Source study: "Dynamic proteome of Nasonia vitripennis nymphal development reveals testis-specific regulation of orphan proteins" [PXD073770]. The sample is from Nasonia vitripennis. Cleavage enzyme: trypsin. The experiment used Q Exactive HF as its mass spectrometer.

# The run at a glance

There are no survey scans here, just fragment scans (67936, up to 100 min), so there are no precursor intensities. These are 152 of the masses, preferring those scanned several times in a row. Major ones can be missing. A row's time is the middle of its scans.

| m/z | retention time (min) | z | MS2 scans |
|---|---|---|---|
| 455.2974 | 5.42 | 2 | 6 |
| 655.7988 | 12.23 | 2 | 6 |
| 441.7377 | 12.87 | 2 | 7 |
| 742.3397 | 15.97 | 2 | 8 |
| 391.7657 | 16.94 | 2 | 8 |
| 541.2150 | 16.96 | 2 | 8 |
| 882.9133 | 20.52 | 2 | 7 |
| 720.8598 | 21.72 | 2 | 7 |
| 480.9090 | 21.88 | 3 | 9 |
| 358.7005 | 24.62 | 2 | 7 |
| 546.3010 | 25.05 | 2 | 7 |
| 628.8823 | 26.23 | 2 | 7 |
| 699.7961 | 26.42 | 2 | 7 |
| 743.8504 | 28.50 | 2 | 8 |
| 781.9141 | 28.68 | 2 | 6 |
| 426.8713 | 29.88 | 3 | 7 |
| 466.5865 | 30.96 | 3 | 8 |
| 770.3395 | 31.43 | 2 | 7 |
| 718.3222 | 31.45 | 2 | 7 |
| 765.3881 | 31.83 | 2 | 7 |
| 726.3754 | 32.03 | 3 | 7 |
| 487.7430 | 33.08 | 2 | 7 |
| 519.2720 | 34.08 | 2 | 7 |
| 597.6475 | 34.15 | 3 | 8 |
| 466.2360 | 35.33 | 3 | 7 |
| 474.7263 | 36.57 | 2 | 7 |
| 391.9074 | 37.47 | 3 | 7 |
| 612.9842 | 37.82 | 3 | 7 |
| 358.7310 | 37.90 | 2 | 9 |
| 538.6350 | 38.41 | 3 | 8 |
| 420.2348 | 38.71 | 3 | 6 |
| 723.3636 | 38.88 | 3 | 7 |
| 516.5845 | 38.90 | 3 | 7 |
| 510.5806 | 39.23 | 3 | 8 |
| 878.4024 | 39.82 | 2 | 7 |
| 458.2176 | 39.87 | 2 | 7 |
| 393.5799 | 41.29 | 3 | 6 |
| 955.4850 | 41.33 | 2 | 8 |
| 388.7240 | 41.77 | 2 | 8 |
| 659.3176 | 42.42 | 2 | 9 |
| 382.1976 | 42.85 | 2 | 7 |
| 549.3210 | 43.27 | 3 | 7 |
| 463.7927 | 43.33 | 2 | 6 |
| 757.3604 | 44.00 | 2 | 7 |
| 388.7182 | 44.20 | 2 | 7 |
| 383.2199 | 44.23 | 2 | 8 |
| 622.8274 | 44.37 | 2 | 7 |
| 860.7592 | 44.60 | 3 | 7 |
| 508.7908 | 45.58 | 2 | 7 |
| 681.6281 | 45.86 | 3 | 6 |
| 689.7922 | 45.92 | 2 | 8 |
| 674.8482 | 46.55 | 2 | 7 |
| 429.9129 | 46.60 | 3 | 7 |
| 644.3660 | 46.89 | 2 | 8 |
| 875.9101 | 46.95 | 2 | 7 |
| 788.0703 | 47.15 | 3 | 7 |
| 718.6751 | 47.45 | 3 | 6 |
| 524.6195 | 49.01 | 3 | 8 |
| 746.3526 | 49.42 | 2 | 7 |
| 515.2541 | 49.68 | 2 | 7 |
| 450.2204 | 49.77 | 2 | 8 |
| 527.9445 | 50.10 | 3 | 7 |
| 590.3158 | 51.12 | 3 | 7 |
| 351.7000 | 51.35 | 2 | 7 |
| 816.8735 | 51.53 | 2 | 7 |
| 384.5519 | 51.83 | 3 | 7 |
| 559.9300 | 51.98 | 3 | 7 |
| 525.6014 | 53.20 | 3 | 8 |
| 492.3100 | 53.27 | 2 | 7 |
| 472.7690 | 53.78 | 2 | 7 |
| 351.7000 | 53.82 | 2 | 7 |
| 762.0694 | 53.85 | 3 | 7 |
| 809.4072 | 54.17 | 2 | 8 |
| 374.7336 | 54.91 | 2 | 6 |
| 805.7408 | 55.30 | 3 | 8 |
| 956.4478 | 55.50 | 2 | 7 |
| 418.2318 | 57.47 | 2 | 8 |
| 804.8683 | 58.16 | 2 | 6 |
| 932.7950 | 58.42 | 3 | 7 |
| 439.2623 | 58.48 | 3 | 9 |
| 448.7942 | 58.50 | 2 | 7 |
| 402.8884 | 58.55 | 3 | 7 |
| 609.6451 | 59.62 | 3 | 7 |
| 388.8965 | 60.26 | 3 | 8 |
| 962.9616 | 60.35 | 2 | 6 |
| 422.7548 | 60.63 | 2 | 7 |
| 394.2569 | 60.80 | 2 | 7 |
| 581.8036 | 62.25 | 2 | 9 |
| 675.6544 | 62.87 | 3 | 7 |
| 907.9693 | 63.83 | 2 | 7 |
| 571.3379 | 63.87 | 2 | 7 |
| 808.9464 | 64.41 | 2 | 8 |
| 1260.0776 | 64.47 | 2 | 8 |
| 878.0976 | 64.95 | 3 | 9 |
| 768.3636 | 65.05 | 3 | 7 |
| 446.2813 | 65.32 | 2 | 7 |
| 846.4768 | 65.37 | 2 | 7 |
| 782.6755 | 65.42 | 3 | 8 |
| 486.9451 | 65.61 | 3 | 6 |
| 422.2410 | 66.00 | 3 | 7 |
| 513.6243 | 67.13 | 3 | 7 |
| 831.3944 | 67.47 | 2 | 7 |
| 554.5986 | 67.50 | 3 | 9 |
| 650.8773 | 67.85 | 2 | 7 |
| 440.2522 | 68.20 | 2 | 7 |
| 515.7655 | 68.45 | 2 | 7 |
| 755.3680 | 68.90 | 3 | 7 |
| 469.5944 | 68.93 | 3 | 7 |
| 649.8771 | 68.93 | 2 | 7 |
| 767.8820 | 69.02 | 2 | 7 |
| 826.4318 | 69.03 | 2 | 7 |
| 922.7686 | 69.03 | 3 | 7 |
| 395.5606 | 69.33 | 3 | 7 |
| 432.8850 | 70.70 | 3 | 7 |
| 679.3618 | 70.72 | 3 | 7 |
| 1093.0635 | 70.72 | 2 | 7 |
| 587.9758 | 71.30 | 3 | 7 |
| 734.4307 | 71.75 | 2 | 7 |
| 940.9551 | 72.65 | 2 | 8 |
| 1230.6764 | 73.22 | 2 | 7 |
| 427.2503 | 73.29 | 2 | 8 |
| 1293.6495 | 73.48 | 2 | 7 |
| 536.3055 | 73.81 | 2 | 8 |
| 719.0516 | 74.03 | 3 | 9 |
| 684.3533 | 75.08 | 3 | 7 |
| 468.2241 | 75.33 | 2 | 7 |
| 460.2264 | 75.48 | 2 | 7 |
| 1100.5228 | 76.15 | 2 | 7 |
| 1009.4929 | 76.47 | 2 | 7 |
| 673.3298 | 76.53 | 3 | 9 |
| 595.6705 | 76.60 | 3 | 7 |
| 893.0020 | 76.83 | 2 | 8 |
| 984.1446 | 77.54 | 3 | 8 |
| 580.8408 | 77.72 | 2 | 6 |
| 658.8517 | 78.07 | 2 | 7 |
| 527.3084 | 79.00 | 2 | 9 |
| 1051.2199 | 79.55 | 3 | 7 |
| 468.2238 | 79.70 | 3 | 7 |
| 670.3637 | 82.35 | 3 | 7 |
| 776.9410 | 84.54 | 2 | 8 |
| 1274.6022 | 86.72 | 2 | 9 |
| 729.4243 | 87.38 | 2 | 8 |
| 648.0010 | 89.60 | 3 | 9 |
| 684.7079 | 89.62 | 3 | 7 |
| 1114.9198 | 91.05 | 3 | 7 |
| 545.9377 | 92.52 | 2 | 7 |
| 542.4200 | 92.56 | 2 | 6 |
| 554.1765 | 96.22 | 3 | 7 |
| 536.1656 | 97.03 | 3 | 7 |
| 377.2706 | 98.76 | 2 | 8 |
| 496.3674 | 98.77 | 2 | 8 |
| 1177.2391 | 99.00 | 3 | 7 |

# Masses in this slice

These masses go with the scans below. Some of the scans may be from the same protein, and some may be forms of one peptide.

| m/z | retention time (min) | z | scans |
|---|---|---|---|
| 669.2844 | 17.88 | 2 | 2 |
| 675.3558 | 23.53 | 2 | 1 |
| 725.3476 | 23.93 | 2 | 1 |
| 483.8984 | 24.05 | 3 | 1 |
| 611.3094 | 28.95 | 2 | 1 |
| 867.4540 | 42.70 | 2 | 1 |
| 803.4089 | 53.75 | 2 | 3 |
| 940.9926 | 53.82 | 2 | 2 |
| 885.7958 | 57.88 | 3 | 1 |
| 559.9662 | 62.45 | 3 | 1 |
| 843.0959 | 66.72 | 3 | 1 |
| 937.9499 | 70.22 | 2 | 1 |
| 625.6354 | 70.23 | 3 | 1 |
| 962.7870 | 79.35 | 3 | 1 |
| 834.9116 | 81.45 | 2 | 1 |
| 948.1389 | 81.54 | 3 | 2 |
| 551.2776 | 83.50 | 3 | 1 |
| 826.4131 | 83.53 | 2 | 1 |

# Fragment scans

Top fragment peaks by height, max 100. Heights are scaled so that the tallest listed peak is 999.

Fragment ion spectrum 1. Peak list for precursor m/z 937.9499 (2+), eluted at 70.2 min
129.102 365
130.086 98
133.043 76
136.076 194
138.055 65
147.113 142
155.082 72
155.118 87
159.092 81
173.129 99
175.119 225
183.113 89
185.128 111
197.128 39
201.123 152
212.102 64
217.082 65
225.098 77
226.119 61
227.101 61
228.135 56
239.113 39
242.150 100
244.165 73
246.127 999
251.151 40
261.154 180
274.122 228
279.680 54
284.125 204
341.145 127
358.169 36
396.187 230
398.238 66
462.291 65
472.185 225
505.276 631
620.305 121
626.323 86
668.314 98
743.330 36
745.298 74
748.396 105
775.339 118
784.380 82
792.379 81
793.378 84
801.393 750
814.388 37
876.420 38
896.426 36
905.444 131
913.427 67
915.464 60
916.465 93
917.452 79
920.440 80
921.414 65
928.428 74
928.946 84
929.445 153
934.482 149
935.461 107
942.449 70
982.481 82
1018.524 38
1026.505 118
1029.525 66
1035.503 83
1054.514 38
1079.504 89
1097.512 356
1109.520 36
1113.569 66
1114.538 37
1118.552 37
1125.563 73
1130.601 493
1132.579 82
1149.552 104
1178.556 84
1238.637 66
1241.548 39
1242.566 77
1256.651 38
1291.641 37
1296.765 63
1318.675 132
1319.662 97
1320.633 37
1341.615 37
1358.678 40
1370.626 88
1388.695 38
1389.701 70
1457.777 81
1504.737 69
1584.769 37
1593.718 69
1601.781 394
Marked peaks:
147.113	y1
261.154	y2
505.276	y4
620.305	y5
748.396	y6
934.482	y7
1130.601	y9
1318.675	y11
1504.737	y13
1601.781	y14
801.393	y14++
274.122	b2
745.298	b7
1370.626	b12
129.102	y1-H2O
130.086	y1-NH3
916.465	y7-H2O
917.452	y7-NH3
1113.569	y9-NH3
1584.769	y14-NH3
792.379	y14-H2O++
133.043	a1
246.127	a2
928.946	precursor-H2O++
929.445	precursor-NH3++
155.082	int PG
197.128	int PV
284.125	int PGE
341.145	int PGEG
472.185	int PGEGM
159.092	immonium W
Proposed sequence: C[+57.0215]IPGEGMPVWKDPFNK
Match confidence: confident, 99%
Could also be: -
Source protein: Uncharacterized protein (A0A7M7T8T3)

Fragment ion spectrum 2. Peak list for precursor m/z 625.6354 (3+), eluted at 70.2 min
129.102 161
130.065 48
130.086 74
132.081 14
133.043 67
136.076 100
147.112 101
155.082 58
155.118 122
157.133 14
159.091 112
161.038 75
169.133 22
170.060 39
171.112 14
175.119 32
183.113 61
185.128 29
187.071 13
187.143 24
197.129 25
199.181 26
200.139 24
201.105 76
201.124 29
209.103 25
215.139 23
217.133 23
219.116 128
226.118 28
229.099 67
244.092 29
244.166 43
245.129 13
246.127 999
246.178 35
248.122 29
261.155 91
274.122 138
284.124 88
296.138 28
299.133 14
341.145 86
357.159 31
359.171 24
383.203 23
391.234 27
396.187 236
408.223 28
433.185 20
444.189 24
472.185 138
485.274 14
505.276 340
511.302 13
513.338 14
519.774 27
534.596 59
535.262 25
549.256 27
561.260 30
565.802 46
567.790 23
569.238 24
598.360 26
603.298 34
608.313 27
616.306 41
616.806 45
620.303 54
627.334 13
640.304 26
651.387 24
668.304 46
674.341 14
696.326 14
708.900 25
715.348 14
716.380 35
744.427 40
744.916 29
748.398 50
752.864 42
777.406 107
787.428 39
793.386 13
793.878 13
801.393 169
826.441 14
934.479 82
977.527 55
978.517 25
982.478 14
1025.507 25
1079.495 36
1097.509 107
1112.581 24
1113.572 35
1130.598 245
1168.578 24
The same neutral mass as scan 1, in a different charge state and at about the same time. The peaks in common include that scan's y1, y2, y4, y5, y6, y7, y9 and y14++.
Marked peaks:
147.112	y1
261.155	y2
408.223	y3
505.276	y4
620.303	y5
748.398	y6
934.479	y7
1130.598	y9
565.802	y9++
752.864	y13++
801.393	y14++
534.596	y14+++
274.122	b2
129.102	y1-H2O
130.086	y1-NH3
1112.581	y9-H2O
1113.572	y9-NH3
715.348	y12-H2O++
133.043	a1
246.127	a2
155.082	int PG
169.133	int PV-CO
187.071	int GE
197.129	int PV
201.105	int MP-CO
217.133	int PF-CO
229.099	int MP
244.092	int GEG
245.129	int PF
284.124	int PGE
341.145	int PGEG
359.171	int PFN
472.185	int PGEGM
511.302	int PVWK
569.238	int PGEGMP
159.091	immonium W
Proposed sequence: C[+57.0215]IPGEGMPVWKDPFNK
Match confidence: confident, 99%
Could also be: -
Source protein: Uncharacterized protein (A0A7M7T8T3)

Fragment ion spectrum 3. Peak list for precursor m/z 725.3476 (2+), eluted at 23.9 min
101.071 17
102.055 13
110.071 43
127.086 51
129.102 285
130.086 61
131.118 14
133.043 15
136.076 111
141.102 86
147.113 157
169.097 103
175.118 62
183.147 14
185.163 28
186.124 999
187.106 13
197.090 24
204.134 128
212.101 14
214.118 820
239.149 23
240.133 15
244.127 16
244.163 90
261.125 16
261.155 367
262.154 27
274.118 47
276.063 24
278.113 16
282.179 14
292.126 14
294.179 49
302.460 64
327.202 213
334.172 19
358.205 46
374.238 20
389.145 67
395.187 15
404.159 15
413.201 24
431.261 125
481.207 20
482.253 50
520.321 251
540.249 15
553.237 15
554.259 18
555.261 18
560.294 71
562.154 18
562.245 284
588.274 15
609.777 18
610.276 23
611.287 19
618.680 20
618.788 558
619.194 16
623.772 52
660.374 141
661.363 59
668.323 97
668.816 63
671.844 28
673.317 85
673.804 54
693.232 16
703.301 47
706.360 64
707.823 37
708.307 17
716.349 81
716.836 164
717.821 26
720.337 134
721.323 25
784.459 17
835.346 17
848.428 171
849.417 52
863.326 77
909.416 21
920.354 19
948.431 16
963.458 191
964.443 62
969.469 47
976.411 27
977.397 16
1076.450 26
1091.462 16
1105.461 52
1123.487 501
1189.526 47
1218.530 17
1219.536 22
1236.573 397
Marked peaks:
147.113	y1
204.134	y2
261.155	y3
374.238	y4
431.261	y5
720.337	y7
848.428	y8
963.458	y9
1123.487	y10
562.245	y10++
1236.573	y11
618.788	y11++
668.323	y12++
214.118	b2
327.202	b3
1076.450	b9
1189.526	b10
129.102	y1-H2O
130.086	y1-NH3
187.106	y2-NH3
244.127	y3-NH3
703.301	y7-NH3
553.237	y10-H2O++
1219.536	y11-NH3
610.276	y11-NH3++
197.090	b2-NH3
186.124	a2
716.836	precursor-NH3++
276.063	int C[+57.0215]D
404.159	int C[+57.0215]DK
102.055	immonium E
133.043	immonium C(cam)
Proposed sequence: NVIC[+57.0215]DKC[+57.0215]EGIGGK
Match confidence: confident, 99%
Could also be: -
Source protein: Uncharacterized protein (A0A7M7T8T3)

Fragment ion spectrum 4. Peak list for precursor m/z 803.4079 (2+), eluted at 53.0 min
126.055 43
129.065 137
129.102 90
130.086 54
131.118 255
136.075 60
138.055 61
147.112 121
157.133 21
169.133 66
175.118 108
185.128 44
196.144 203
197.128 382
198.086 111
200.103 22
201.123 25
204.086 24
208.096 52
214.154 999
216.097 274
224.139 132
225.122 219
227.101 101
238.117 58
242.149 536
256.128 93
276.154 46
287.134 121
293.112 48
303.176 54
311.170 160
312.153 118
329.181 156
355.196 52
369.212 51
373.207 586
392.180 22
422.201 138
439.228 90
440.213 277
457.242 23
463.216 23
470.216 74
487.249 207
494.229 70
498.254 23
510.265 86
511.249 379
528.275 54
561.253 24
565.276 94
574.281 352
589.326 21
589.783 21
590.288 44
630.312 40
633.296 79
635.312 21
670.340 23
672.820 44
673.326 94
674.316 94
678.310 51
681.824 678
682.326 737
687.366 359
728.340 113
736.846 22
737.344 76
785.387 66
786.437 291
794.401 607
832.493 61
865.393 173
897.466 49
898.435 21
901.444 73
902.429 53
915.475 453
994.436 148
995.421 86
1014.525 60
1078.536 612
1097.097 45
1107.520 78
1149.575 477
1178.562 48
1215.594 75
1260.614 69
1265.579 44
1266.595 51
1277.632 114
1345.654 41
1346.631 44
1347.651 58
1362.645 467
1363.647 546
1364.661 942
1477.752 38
Marked peaks:
147.112	y1
276.154	y2
373.207	y3
487.249	y4
574.281	y5
687.366	y6
786.437	y7
915.475	y8
1078.536	y9
1149.575	y10
1277.632	y11
1364.661	y12
1477.752	y13
242.149	b2
329.181	b3
457.242	b4
528.275	b5
129.102	y1-H2O
130.086	y1-NH3
355.196	y3-H2O
670.340	y6-NH3
897.466	y8-H2O
1260.614	y11-NH3
630.312	y11-H2O++
224.139	b2-H2O
225.122	b2-NH3
311.170	b3-H2O
312.153	b3-NH3
439.228	b4-H2O
440.213	b4-NH3
510.265	b5-H2O
511.249	b5-NH3
673.326	b6-H2O
674.316	b6-NH3
901.444	b8-H2O
902.429	b8-NH3
1014.525	b9-H2O
1215.594	b11-H2O
214.154	a2
794.401	precursor-H2O++
198.086	int SQ-H2O
200.103	int QA
201.123	int IS
216.097	int SQ
227.101	int PE
287.134	int SQA
293.112	int YE
392.180	int YEV
463.216	int AYEV
136.075	immonium Y
Proposed sequence: QISQAYEVLSNPEK
Match confidence: confident, 99%
Could also be: -
Source protein: Uncharacterized protein (A0A7M7T8T3)
Likely also present: LQPSALEHYATSMR (2+, m/z 802.40): y1 175.118, y5 565.276, y6 728.340, y7 865.393, y8 994.436, y9 1107.520, y10 1178.562, y12 1362.645

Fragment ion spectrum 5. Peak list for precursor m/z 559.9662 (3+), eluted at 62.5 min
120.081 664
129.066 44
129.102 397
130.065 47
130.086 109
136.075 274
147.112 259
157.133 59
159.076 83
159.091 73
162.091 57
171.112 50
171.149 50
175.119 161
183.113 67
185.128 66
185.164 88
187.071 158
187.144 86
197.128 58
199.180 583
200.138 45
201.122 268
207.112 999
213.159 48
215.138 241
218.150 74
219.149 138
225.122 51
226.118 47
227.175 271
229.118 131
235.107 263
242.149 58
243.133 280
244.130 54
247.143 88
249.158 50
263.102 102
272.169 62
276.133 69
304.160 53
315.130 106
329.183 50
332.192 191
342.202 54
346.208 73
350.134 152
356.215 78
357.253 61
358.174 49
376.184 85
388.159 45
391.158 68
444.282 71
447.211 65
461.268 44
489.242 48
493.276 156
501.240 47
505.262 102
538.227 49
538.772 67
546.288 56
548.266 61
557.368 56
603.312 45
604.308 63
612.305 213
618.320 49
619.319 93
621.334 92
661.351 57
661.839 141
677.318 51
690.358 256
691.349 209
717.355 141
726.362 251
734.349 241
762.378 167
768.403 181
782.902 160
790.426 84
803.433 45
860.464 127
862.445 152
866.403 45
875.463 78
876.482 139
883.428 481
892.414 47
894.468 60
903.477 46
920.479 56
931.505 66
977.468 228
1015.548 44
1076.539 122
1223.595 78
Marked peaks:
147.112	y1
332.192	y3
546.288	y5
677.318	y6
734.349	y7
862.445	y8
977.468	y9
489.242	y9++
1076.539	y10
538.772	y10++
1223.595	y11
612.305	y11++
661.839	y12++
726.362	y13++
782.902	y14++
227.175	b2
356.215	b3
129.102	y1-H2O
130.086	y1-NH3
717.355	y13-H2O++
199.180	a2
342.202	int LEV
358.174	int EVF-H2O
376.184	int EVF
120.081	immonium F
Proposed sequence: ILEVFVDKGMVDGQK
Match confidence: confident, 99%
Could also be: -
Source protein: Uncharacterized protein (A0A7M7T8T3)
Likely also present: SFDFQFQAK (2+, m/z 559.27): y2 218.150, b2 235.107, y3 346.208, b3 350.134, y4 493.276, y5 621.334, y6 768.403, y7 883.428

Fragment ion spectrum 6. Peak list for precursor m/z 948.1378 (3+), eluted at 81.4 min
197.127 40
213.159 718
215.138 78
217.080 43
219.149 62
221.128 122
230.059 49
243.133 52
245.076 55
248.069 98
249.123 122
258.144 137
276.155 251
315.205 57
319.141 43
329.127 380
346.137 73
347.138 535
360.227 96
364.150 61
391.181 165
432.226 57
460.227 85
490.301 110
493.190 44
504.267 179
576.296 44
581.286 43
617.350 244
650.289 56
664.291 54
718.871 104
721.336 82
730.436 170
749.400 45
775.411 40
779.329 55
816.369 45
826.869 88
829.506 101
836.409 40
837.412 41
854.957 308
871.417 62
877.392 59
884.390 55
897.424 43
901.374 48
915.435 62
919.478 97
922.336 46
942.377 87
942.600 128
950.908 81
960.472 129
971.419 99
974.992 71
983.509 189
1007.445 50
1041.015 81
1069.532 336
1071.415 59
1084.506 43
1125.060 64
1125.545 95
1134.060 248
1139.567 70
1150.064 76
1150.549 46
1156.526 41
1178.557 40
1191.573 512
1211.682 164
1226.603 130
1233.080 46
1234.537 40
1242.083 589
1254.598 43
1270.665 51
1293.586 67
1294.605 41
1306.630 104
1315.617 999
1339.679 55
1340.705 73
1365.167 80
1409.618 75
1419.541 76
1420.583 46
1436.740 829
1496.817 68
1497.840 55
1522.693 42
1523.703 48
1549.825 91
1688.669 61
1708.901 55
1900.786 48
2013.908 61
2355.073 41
Marked peaks:
276.155	y2
391.181	y3
504.267	y4
617.350	y5
730.436	y6
829.506	y7
942.600	y8
1211.682	y11
1340.705	y12
1496.817	y13
1708.901	y15
854.957	y15++
919.478	y16++
983.509	y17++
1041.015	y18++
1069.532	y19++
1134.060	y20++
1191.573	y21++
1242.083	y22++
1315.617	y23++
1365.167	y24++
213.159	b2
360.227	b3
576.296	b5
877.392	b8
816.369	b14++
1900.786	b17
950.908	b17++
2013.908	b18
1007.445	b18++
1226.603	b22++
258.144	y2-H2O
974.992	y17-NH3++
1125.060	y20-H2O++
1125.545	y20-NH3++
1233.080	y22-H2O++
1306.630	y23-H2O++
884.390	b16-H2O++
217.080	int TD
221.128	int FT-CO
245.076	int DE
249.123	int FT
346.137	int FTD-H2O
364.150	int FTD
493.190	int FTDE
Proposed sequence: IVFTDEGDQEPDREPGDIVILLDEK
Match confidence: confident, 99%
Could also be: -
Source protein: Uncharacterized protein (A0A7M7T8T3)

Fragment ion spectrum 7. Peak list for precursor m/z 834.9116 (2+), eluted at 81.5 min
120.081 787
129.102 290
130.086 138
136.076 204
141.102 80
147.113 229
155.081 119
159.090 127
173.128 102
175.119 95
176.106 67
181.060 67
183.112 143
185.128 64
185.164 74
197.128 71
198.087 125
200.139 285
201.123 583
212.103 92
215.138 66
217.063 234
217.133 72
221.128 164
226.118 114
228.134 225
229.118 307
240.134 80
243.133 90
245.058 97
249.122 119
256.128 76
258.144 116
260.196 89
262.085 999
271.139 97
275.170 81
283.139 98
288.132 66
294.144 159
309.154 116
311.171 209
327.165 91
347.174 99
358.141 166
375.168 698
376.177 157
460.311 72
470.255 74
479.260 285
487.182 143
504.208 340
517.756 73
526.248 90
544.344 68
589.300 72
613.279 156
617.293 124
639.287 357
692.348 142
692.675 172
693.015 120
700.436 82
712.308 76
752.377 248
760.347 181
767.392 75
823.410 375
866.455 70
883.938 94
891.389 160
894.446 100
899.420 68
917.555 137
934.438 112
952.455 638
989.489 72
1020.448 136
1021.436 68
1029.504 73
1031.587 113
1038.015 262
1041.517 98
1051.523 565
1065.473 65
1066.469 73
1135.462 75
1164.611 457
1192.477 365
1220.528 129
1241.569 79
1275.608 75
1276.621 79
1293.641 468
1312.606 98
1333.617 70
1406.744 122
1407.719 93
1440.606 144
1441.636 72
Marked peaks:
147.113	y1
275.170	y2
479.260	y4
639.287	y5
752.377	y6
823.410	y7
952.455	y8
1051.523	y9
1164.611	y10
1293.641	y11
1406.744	y12
262.085	b2
375.168	b3
504.208	b4
617.293	b5
129.102	y1-H2O
130.086	y1-NH3
258.144	y2-NH3
934.438	y8-H2O
517.756	y9-NH3++
1276.621	y11-NH3
198.087	b2-CH4SO
245.058	b2-NH3
311.171	b3-CH4SO
358.141	b3-NH3
487.182	b4-NH3
899.420	b8-NH3
347.174	a3
589.300	a5
185.128	int AL
200.139	int NL-CO
201.123	int VE-CO
215.138	int LE-CO
228.134	int NL
229.118	int VE
243.133	int LE
120.081	immonium F
Proposed sequence: M[+15.9949]NLELVEALC[+57.0215]GFQK at M+1
Match confidence: confident, 99%
Could also be: -
Source protein: Uncharacterized protein (A0A7M7T8T3)

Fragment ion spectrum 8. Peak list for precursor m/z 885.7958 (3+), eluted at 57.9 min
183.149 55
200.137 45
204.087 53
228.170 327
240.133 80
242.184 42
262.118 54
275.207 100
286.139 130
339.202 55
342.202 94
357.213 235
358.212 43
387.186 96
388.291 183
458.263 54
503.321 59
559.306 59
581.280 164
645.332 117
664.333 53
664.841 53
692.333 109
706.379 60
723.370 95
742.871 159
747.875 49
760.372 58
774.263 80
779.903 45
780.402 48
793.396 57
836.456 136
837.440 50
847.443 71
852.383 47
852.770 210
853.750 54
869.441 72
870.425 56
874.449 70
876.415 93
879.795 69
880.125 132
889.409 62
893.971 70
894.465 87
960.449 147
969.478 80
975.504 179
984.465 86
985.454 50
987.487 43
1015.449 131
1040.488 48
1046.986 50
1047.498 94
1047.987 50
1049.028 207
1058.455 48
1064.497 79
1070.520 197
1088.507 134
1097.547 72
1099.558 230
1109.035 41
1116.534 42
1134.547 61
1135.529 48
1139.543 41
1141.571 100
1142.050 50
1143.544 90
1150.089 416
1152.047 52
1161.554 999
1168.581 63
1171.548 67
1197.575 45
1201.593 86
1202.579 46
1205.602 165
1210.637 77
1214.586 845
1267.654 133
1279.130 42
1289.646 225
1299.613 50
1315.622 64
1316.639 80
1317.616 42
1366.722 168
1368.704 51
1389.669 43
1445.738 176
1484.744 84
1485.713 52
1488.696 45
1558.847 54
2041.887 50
Marked peaks:
275.207	y2
388.291	y3
503.321	y4
847.443	y7
1064.497	y9
1161.554	y10
581.280	y10++
1289.646	y11
645.332	y11++
1445.738	y13
723.370	y13++
1558.847	y14
779.903	y14++
836.456	y15++
893.971	y16++
975.504	y17++
1049.028	y18++
1099.558	y19++
1150.089	y20++
1214.586	y21++
852.770	y22+++
228.170	b2
357.213	b3
458.263	b4
559.306	b5
706.379	b6
869.441	b7
984.465	b8
1097.547	b9
1210.637	b10
1267.654	b11
1366.722	b12
1134.547	b20++
1143.544	y10-H2O
1141.571	y20-NH3++
1205.602	y21-H2O++
339.202	b3-H2O
879.795	precursor-H2O+++
880.125	precursor-NH3+++
242.184	int LK
342.202	int DLL
780.402	y14++ iso1
894.465	y16++ iso1
Proposed sequence: VKETTFYDLLGVKPGC[+57.0215]SQEDLKK
Match confidence: confident, 99%
Could also be: -
Source protein: Uncharacterized protein (A0A7M7T8T3)

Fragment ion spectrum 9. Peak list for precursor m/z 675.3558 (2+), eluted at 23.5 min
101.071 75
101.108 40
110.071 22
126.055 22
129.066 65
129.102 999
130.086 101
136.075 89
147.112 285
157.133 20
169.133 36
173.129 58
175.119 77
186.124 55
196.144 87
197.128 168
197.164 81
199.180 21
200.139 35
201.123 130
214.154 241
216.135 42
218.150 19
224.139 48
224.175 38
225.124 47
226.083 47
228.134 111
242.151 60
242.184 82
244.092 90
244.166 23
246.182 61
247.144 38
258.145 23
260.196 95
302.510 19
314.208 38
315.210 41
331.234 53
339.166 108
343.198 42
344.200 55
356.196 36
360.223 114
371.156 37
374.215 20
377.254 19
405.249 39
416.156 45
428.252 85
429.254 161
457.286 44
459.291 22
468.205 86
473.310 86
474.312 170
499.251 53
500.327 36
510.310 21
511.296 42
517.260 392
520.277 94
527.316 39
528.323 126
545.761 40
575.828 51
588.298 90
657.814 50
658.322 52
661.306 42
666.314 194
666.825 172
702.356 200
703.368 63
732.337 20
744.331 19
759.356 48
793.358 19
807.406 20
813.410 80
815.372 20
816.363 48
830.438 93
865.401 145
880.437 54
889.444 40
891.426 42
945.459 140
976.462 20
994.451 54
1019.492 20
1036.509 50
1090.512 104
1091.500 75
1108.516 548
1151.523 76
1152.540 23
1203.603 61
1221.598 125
Marked peaks:
147.112	y1
260.196	y2
331.234	y3
459.291	y4
830.438	y8
945.459	y9
1108.516	y10
1221.598	y11
242.184	b2
405.249	b3
520.277	b4
891.426	b8
1019.492	b9
1090.512	b10
545.761	b10++
1203.603	b11
129.102	y1-H2O
130.086	y1-NH3
314.208	y3-NH3
813.410	y8-NH3
1091.500	y10-NH3
224.175	b2-H2O
101.108	a1
377.254	a3
226.083	int GGE-H2O
244.092	int GGE
101.071	immonium Q
136.075	immonium Y
Proposed sequence: KIYDQGGEQALK
Match confidence: confident, 99%
Could also be: -
Source protein: Uncharacterized protein (A0A7M7T8T3)
Likely also present: QINEYNAPGSEK (2+, m/z 675.32): b2 242.151, y5 517.260, y6 588.298, y8 865.401, y9 994.451

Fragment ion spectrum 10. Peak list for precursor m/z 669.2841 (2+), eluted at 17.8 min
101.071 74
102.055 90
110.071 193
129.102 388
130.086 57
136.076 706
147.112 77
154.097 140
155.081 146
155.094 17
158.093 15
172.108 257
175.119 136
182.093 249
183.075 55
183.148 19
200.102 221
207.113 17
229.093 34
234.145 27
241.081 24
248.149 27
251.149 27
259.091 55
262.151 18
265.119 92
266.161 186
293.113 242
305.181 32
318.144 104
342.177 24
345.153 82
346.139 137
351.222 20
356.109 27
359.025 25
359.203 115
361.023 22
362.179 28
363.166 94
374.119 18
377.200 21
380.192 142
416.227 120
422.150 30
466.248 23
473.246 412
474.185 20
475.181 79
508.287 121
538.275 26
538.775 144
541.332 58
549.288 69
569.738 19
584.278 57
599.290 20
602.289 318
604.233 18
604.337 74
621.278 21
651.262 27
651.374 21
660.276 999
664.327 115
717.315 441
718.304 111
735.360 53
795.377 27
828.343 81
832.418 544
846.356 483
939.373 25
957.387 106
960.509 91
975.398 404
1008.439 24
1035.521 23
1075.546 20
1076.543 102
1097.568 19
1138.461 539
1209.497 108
Marked peaks:
175.119	y1
262.151	y2
359.203	y3
416.227	y4
473.246	y5
602.289	y6
717.315	y7
846.356	y8
975.398	y9
1138.461	y10
569.738	y10++
1209.497	y11
200.102	b2
363.166	b3
158.093	y1-NH3
342.177	y3-NH3
584.278	y6-H2O
828.343	y8-H2O
957.387	y9-H2O
182.093	b2-H2O
183.075	b2-NH3
345.153	b3-H2O
346.139	b3-NH3
475.181	b4-NH3
101.071	a1
172.108	a2
660.276	precursor-H2O++
155.081	int GP
241.081	int EE-H2O
259.091	int EE
265.119	int YE-CO
293.113	int YE
356.109	int EED-H2O
374.119	int EED
102.055	immonium E
136.076	immonium Y
Proposed sequence: QAYEEDEGGPSR
Match confidence: confident, 99%
Could also be: -
Source protein: Uncharacterized protein (A0A7M7T8T3)

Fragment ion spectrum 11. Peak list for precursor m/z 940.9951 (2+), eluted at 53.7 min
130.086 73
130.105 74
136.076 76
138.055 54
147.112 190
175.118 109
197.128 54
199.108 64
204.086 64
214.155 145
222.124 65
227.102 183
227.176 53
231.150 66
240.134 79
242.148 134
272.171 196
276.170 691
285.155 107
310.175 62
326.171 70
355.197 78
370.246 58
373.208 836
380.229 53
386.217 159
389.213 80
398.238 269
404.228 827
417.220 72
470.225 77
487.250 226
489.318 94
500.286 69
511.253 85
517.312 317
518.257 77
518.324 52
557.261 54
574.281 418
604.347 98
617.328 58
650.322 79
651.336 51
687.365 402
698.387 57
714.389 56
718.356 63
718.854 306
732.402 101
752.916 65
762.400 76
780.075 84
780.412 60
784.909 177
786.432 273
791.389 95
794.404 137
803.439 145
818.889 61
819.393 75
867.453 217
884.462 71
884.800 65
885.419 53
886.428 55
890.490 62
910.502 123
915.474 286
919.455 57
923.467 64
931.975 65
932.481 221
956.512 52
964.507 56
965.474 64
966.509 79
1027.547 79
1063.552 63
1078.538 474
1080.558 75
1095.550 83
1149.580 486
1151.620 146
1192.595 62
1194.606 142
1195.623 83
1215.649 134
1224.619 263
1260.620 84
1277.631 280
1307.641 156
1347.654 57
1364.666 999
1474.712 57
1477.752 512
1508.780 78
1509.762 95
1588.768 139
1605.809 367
Compared with scan 4, this peptide measures about 275.17 Da heavier. The peaks in common include scan 4's y6, y7, y8, y9, y10, y11, y12 and y13. Moved by the same mass: scan 4's b2 to 517.312 (b4 here), b3 to 604.347 (b5 here), b4 to 732.402 (b6 here), b5 to 803.439 (b7 here).
Marked peaks:
147.112	y1
373.208	y3
487.250	y4
574.281	y5
687.365	y6
786.432	y7
915.474	y8
1078.538	y9
1149.580	y10
1277.631	y11
1364.666	y12
1477.752	y13
867.453	y15++
276.170	b2
404.228	b3
517.312	b4
604.347	b5
732.402	b6
803.439	b7
966.509	b8
1095.550	b9
1194.606	b10
1508.780	b13
1605.809	b14
130.086	y1-NH3
355.197	y3-H2O
470.225	y4-NH3
557.261	y5-NH3
1588.768	y14-NH3
386.217	b3-H2O
500.286	b4-NH3
714.389	b6-H2O
794.404	b14-H2O++
489.318	a4
931.975	precursor-H2O++
932.481	precursor-NH3++
199.108	int PE-CO
214.155	int QI-CO
227.102	int PE
242.148	int QI
370.246	int KQI
136.076	immonium Y
Proposed sequence: FKQISQAYEVLSNPEK
Match confidence: confident, 99%
Could also be: -
Source protein: Uncharacterized protein (A0A7M7T8T3)

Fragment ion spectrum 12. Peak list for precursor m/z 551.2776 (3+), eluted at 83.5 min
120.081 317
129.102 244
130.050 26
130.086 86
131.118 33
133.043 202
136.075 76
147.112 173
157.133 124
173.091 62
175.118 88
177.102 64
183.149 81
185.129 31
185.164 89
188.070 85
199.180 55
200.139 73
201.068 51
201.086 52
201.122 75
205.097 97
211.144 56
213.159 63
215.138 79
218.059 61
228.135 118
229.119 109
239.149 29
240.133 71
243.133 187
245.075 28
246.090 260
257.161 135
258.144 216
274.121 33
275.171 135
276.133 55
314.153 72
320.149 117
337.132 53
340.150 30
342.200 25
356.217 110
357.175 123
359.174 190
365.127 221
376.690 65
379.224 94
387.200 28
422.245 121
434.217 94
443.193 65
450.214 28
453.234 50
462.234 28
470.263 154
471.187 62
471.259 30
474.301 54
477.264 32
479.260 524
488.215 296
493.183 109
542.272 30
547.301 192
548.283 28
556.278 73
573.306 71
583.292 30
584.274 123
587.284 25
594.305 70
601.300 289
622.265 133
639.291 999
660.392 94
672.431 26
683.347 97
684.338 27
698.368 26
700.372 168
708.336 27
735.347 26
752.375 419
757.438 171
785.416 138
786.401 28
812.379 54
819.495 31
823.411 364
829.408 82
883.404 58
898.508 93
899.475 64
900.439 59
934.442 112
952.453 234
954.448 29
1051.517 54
Marked peaks:
147.112	y1
275.171	y2
479.260	y4
240.133	y4++
639.291	y5
320.149	y5++
752.375	y6
376.690	y6++
823.411	y7
952.453	y8
1051.517	y9
246.090	b2
359.174	b3
488.215	b4
601.300	b5
700.372	b6
829.408	b7
900.439	b8
129.102	y1-H2O
130.086	y1-NH3
257.161	y2-H2O
258.144	y2-NH3
462.234	y4-NH3
622.265	y5-NH3
735.347	y6-NH3
934.442	y8-H2O
471.187	b4-NH3
583.292	b5-H2O
584.274	b5-NH3
683.347	b6-NH3
812.379	b7-NH3
573.306	a5
157.133	int AL-CO
173.091	int EA-CO
177.102	int GF-CO
185.129	int AL
185.164	int LV-CO
200.139	int NL-CO
201.086	int EA
201.122	int VE-CO
205.097	int GF
213.159	int LV
215.138	int LE-CO
218.059	int C[+57.0215]G
228.135	int NL
229.119	int VE
243.133	int LE
274.121	int LC[+57.0215]
276.133	int FQ
342.200	int ELV
356.217	int LEL
357.175	int NLE
365.127	int C[+57.0215]GF
470.263	int NLEL
493.183	int C[+57.0215]GFQ
120.081	immonium F
133.043	immonium C(cam)
Proposed sequence: MNLELVEALC[+57.0215]GFQK
Match confidence: confident, 99%
Could also be: -
Source protein: Uncharacterized protein (A0A7M7T8T3)

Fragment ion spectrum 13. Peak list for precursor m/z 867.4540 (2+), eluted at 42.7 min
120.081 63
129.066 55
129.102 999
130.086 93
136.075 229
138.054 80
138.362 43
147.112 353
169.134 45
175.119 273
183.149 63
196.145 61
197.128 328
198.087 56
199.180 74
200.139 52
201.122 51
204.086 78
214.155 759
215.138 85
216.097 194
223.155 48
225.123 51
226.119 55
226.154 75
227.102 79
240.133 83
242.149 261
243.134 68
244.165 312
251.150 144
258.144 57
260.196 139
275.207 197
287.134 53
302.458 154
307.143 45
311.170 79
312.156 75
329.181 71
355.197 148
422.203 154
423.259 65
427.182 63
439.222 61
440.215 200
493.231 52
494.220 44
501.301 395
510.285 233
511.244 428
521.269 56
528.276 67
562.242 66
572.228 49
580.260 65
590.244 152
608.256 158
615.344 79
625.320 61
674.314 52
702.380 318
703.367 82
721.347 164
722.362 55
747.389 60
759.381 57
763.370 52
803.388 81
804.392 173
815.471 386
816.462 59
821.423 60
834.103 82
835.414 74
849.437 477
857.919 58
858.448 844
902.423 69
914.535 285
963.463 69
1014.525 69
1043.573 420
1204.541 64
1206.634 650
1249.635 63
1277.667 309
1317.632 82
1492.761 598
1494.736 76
Compared with scan 4, the neutral mass is about 128.09 Da heavier. Recurring here: that scan's b2, b3, b5 and y1. Shifted by that mass: that scan's y3 to 501.301 (y4 here), y4 to 615.344 (y5 here), y5 to 702.380 (y6 here), y7 to 914.535 (y8 here), y8 to 1043.573 (y9 here).
Marked peaks:
147.112	y1
275.207	y2
501.301	y4
615.344	y5
702.380	y6
914.535	y8
1043.573	y9
1206.634	y10
1277.667	y11
703.367	y12++
1492.761	y13
242.149	b2
329.181	b3
528.276	b5
129.102	y1-H2O
130.086	y1-NH3
225.123	b2-NH3
311.170	b3-H2O
312.156	b3-NH3
440.215	b4-NH3
511.244	b5-NH3
674.314	b6-NH3
902.423	b8-NH3
1014.525	b9-H2O
214.155	a2
858.448	precursor-H2O++
198.087	int SQ-H2O
201.122	int IS
216.097	int SQ
227.102	int PE
240.133	int EK-H2O
258.144	int EK
287.134	int SQA
355.197	int PEK
136.075	immonium Y
Proposed sequence: QISQAYEVLSNPEKK
Match confidence: confident, 99%
Could also be: -
Source protein: Uncharacterized protein (A0A7M7T8T3)

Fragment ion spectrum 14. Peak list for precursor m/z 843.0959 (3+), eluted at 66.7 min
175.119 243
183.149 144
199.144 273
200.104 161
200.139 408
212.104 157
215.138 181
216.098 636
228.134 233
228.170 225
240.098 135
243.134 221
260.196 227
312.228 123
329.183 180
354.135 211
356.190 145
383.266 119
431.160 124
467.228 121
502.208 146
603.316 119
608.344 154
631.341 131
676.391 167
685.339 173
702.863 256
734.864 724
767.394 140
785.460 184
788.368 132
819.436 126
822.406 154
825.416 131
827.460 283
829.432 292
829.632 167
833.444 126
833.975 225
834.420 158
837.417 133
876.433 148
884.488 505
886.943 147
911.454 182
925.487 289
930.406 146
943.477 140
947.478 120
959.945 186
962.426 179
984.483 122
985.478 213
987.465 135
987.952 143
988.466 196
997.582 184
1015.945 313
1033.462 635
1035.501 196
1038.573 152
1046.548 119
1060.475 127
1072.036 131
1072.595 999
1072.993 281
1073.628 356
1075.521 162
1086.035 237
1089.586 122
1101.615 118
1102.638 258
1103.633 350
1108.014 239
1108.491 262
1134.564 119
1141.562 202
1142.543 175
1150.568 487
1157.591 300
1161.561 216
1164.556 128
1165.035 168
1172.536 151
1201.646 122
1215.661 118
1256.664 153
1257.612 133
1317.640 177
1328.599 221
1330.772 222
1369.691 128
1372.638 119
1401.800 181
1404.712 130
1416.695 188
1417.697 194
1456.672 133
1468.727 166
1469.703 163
Against scan 8, this peptide measures about 128.10 Da lighter. The peaks in common include that scan's b2, b8 and b20++. Shifted by that mass, divided by the ion's charge: that scan's y3 to 260.196 (y2 here), y10 to 1033.462 (y9 here), y11 to 1161.561 (y10 here), y13 to 1317.640 (y12 here), y17++ to 911.454 (y16++ here).
Marked peaks:
260.196	y2
1033.462	y9
1161.561	y10
1317.640	y12
911.454	y16++
1035.501	y18++
1086.035	y19++
1150.568	y20++
228.170	b2
984.483	b8
1134.564	b20++
1141.562	y20-H2O++
837.417	precursor-NH3+++
Proposed sequence: VKETTFYDLLGVKPGC[+57.0215]SQEDLK
Match confidence: fairly confident, 90%
Could also be: -
Source protein: Uncharacterized protein (A0A7M7T8T3)

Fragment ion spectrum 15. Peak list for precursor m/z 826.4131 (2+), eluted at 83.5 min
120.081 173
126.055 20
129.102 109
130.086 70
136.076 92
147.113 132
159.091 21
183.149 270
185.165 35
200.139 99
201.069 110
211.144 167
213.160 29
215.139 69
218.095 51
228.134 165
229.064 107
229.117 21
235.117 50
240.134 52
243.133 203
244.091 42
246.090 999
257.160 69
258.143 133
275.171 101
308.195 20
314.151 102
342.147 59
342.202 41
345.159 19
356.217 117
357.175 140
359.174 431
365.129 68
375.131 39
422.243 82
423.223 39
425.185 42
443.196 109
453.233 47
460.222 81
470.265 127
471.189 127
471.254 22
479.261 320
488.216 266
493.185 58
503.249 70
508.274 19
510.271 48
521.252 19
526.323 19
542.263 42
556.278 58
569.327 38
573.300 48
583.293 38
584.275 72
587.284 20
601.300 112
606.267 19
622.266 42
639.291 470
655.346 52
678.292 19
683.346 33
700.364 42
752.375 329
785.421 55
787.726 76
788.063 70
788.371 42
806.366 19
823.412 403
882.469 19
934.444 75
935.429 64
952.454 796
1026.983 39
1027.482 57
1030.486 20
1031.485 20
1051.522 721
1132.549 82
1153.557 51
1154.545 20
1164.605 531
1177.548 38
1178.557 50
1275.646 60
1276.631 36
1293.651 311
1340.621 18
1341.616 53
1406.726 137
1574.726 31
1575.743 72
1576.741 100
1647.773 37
Same neutral mass as scan 12, in a different charge state and at about the same time. Recurring here: scan 12's y1, y2, y4, y5, y6, y7, y8 and y9.
Marked peaks:
147.113	y1
275.171	y2
422.243	y3
479.261	y4
639.291	y5
752.375	y6
823.412	y7
952.454	y8
1051.522	y9
1164.605	y10
1293.651	y11
1406.726	y12
246.090	b2
359.174	b3
488.216	b4
601.300	b5
700.364	b6
129.102	y1-H2O
130.086	y1-NH3
257.160	y2-H2O
258.143	y2-NH3
622.266	y5-NH3
934.444	y8-H2O
935.429	y8-NH3
1275.646	y11-H2O
1276.631	y11-NH3
229.064	b2-NH3
342.147	b3-NH3
471.189	b4-NH3
583.293	b5-H2O
584.275	b5-NH3
683.346	b6-NH3
218.095	a2
460.222	a4
185.165	int LV-CO
200.139	int NL-CO
213.160	int LV
215.139	int LE-CO
228.134	int NL
229.117	int VE
243.133	int LE
342.202	int ELV
345.159	int ALC[+57.0215]
356.217	int LEL
357.175	int NLE
365.129	int C[+57.0215]GF
493.185	int C[+57.0215]GFQ
120.081	immonium F
Proposed sequence: MNLELVEALC[+57.0215]GFQK
Match confidence: confident, 99%
Could also be: -
Source protein: Uncharacterized protein (A0A7M7T8T3)

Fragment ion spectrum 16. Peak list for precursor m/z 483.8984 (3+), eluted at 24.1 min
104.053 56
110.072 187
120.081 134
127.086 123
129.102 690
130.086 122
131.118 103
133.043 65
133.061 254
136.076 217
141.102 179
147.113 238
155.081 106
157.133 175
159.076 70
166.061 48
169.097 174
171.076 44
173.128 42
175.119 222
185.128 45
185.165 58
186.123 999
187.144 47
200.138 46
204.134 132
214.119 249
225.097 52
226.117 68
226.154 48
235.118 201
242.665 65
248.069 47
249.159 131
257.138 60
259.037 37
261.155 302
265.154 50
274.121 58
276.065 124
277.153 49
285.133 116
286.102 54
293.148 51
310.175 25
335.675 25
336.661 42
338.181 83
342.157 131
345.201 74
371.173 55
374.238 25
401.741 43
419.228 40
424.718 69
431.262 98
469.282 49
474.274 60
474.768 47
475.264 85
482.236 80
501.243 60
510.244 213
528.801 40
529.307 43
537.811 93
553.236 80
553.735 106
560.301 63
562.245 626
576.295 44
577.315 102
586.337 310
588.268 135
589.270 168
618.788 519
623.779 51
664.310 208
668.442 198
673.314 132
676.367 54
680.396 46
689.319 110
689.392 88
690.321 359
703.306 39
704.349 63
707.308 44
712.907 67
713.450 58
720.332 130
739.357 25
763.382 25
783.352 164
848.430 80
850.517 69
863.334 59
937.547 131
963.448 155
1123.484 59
The same neutral mass as scan 3, in a different charge state and at about the same time. The peaks in common include scan 3's y4, y5, y7, y8, y9, y10, y10++ and y11++.
Marked peaks:
147.113	y1
204.134	y2
261.155	y3
374.238	y4
431.262	y5
560.301	y6
720.332	y7
848.430	y8
424.718	y8++
963.448	y9
482.236	y9++
1123.484	y10
562.245	y10++
618.788	y11++
214.119	b2
623.779	b11++
129.102	y1-H2O
130.086	y1-NH3
703.306	y7-NH3
553.236	y10-H2O++
553.735	y10-NH3++
310.175	b3-NH3
186.123	a2
133.043	immonium C(cam)
Proposed sequence: NVIC[+57.0215]DKC[+57.0215]EGIGGK
Match confidence: confident, 99%
Could also be: -
Source protein: Uncharacterized protein (A0A7M7T8T3)

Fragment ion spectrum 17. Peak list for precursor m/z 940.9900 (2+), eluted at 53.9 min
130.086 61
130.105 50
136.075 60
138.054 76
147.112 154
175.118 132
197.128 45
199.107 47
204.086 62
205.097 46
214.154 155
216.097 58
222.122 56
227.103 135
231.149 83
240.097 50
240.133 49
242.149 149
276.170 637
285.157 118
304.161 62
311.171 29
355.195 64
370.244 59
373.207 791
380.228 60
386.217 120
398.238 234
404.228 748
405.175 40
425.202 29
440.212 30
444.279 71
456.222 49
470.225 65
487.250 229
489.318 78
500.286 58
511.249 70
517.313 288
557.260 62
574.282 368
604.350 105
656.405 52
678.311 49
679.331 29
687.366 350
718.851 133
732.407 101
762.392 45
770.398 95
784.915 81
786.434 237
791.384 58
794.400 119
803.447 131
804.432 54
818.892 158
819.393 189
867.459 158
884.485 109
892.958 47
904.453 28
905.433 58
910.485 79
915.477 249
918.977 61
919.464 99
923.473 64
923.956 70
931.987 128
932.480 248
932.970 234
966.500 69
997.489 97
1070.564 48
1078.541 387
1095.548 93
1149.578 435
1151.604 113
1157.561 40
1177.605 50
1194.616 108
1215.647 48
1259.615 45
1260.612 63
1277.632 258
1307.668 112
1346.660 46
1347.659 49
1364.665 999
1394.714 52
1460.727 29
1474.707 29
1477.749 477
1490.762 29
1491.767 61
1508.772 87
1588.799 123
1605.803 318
The same precursor as scan 11 and at about the same time. The peaks in common include that scan's y7, y8, y9, y10, y11, y12, y13 and y15++.
Marked peaks:
147.112	y1
373.207	y3
487.250	y4
574.282	y5
687.366	y6
786.434	y7
915.477	y8
1078.541	y9
1149.578	y10
1277.632	y11
1364.665	y12
1477.749	y13
867.459	y15++
276.170	b2
404.228	b3
517.313	b4
604.350	b5
732.407	b6
803.447	b7
966.500	b8
1095.548	b9
1194.616	b10
1508.772	b13
130.086	y1-NH3
355.195	y3-H2O
470.225	y4-NH3
557.260	y5-NH3
1259.615	y11-H2O
1260.612	y11-NH3
1346.660	y12-H2O
1460.727	y13-NH3
386.217	b3-H2O
500.286	b4-NH3
1490.762	b13-H2O
1588.799	b14-NH3
489.318	a4
931.987	precursor-H2O++
932.480	precursor-NH3++
199.107	int PE-CO
214.154	int QI-CO
216.097	int SQ
227.103	int PE
242.149	int QI
370.244	int KQI
136.075	immonium Y
1347.659	y12-H2O iso1
Proposed sequence: FKQISQAYEVLSNPEK
Match confidence: confident, 99%
Could also be: -
Source protein: Uncharacterized protein (A0A7M7T8T3)

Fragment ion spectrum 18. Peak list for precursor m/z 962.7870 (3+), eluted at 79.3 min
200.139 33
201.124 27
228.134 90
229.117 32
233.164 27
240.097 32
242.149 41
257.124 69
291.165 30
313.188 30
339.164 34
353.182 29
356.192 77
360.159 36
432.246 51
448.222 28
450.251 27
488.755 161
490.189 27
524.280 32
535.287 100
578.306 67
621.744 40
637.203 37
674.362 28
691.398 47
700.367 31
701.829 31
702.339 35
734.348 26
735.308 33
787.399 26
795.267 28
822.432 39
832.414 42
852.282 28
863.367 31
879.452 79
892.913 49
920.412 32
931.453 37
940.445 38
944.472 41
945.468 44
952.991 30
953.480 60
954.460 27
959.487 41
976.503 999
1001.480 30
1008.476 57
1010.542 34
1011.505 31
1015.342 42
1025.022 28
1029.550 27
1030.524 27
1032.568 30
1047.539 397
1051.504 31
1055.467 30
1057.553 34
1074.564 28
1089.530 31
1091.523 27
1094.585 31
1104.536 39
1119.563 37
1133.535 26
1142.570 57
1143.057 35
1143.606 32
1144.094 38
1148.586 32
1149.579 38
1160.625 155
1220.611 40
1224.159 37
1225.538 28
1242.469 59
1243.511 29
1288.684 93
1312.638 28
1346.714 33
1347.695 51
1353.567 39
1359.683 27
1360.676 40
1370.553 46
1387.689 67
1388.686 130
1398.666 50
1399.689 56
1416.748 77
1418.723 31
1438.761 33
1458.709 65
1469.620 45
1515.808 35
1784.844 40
Marked peaks:
450.251	y3
578.306	y4
691.398	y5
822.432	y6
879.452	y7
976.503	y8
488.755	y8++
1047.539	y9
524.280	y9++
1160.625	y10
1288.684	y11
1416.748	y12
1515.808	y13
637.203	b5
795.267	b7
852.282	b8
1015.342	b9
1242.469	b11
1370.553	b12
1469.620	b13
674.362	y5-NH3
959.487	y8-NH3
1030.524	y9-NH3
1143.606	y10-NH3
1399.689	y12-NH3
700.367	y12-NH3++
200.139	int QV-CO
228.134	int QV
242.149	int QL
257.124	int QQ
313.188	int QLA
356.192	int QVQ
448.222	int GYQV
Proposed sequence: C[+57.0215]STC[+57.0215]QGTGYQVQVQQLAPGMIQQFR at M+1
Match confidence: confident, 99%
Could also be: -
Source protein: Uncharacterized protein (A0A7M7T8T3)

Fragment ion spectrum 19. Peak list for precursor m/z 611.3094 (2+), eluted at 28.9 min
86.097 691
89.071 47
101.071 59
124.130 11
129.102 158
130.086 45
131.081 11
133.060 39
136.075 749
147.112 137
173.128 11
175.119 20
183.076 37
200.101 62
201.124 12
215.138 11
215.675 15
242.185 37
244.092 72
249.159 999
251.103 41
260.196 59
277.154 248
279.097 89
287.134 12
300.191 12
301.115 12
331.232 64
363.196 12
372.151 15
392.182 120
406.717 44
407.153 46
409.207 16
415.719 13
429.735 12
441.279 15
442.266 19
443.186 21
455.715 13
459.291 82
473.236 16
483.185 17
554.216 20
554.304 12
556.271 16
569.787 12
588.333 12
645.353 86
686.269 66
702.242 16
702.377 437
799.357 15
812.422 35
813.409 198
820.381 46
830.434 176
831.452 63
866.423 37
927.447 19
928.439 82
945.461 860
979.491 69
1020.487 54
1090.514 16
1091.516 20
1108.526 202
Relative to scan 9, the neutral mass is about 128.09 Da lighter. The peaks in common include that scan's y1, y2, y3, y4, y8, y9 and y10. Shifted by that mass: scan 9's b3 to 277.154 (b2 here), b4 to 392.182 (b3 here).
Marked peaks:
147.112	y1
260.196	y2
331.232	y3
459.291	y4
588.333	y5
645.353	y6
702.377	y7
830.434	y8
415.719	y8++
945.461	y9
473.236	y9++
1108.526	y10
277.154	b2
392.182	b3
129.102	y1-H2O
130.086	y1-NH3
242.185	y2-H2O
441.279	y4-H2O
442.266	y4-NH3
812.422	y8-H2O
813.409	y8-NH3
406.717	y8-H2O++
927.447	y9-H2O
928.439	y9-NH3
1090.514	y10-H2O
249.159	a2
244.092	int DQ
251.103	int YD-CO
279.097	int YD
301.115	int DQG
372.151	int QGGE
407.153	int YDQ
86.097	immonium L/I
101.071	immonium Q
136.075	immonium Y
1091.516	y10-H2O iso1
Proposed sequence: IYDQGGEQALK
Match confidence: confident, 99%
Could also be: -
Source protein: Uncharacterized protein (A0A7M7T8T3)
Likely also present: AQSLGDAVDTSR (2+, m/z 610.30): y1 175.119, b2 200.101, b3 287.134, y3 363.196, y8 820.381, y10 1020.487

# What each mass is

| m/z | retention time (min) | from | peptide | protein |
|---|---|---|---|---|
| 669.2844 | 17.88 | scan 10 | QAYEEDEGGPSR | Uncharacterized protein (A0A7M7T8T3) |
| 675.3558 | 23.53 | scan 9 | KIYDQGGEQALK | Uncharacterized protein (A0A7M7T8T3) |
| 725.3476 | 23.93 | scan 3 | NVIC[+57.0215]DKC[+57.0215]EGIGGK | Uncharacterized protein (A0A7M7T8T3) |
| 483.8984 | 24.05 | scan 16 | NVIC[+57.0215]DKC[+57.0215]EGIGGK | Uncharacterized protein (A0A7M7T8T3) |
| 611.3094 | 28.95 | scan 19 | IYDQGGEQALK | Uncharacterized protein (A0A7M7T8T3) |
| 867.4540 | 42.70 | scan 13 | QISQAYEVLSNPEKK | Uncharacterized protein (A0A7M7T8T3) |
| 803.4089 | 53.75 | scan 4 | QISQAYEVLSNPEK | Uncharacterized protein (A0A7M7T8T3) |
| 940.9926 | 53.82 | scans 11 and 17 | FKQISQAYEVLSNPEK | Uncharacterized protein (A0A7M7T8T3) |
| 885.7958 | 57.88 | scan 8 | VKETTFYDLLGVKPGC[+57.0215]SQEDLKK | Uncharacterized protein (A0A7M7T8T3) |
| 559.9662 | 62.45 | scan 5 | ILEVFVDKGMVDGQK | Uncharacterized protein (A0A7M7T8T3) |
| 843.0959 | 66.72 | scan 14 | VKETTFYDLLGVKPGC[+57.0215]SQEDLK | Uncharacterized protein (A0A7M7T8T3) |
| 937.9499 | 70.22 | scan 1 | C[+57.0215]IPGEGMPVWKDPFNK | Uncharacterized protein (A0A7M7T8T3) |
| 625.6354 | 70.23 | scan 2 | C[+57.0215]IPGEGMPVWKDPFNK | Uncharacterized protein (A0A7M7T8T3) |
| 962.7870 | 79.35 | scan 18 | C[+57.0215]STC[+57.0215]QGTGYQVQVQQLAPGMIQQFR at M+1 | Uncharacterized protein (A0A7M7T8T3) |
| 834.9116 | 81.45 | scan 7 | M[+15.9949]NLELVEALC[+57.0215]GFQK at M+1 | Uncharacterized protein (A0A7M7T8T3) |
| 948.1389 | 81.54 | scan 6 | IVFTDEGDQEPDREPGDIVILLDEK | Uncharacterized protein (A0A7M7T8T3) |
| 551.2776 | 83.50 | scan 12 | MNLELVEALC[+57.0215]GFQK | Uncharacterized protein (A0A7M7T8T3) |
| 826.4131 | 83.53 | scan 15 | MNLELVEALC[+57.0215]GFQK | Uncharacterized protein (A0A7M7T8T3) |

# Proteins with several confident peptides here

- Scans 1, 2, 3, 4, 5, 6, 7, 8, 9, 10, 11, 12, 13, 14, 15, 16, 17, 18 and 19: 14 peptides of Uncharacterized protein (A0A7M7T8T3). These scans cover residues 2-24, 45-73, 133-145, 152-176, 209-248, 264-277, 304-319 and 379-390 of its 396 residues.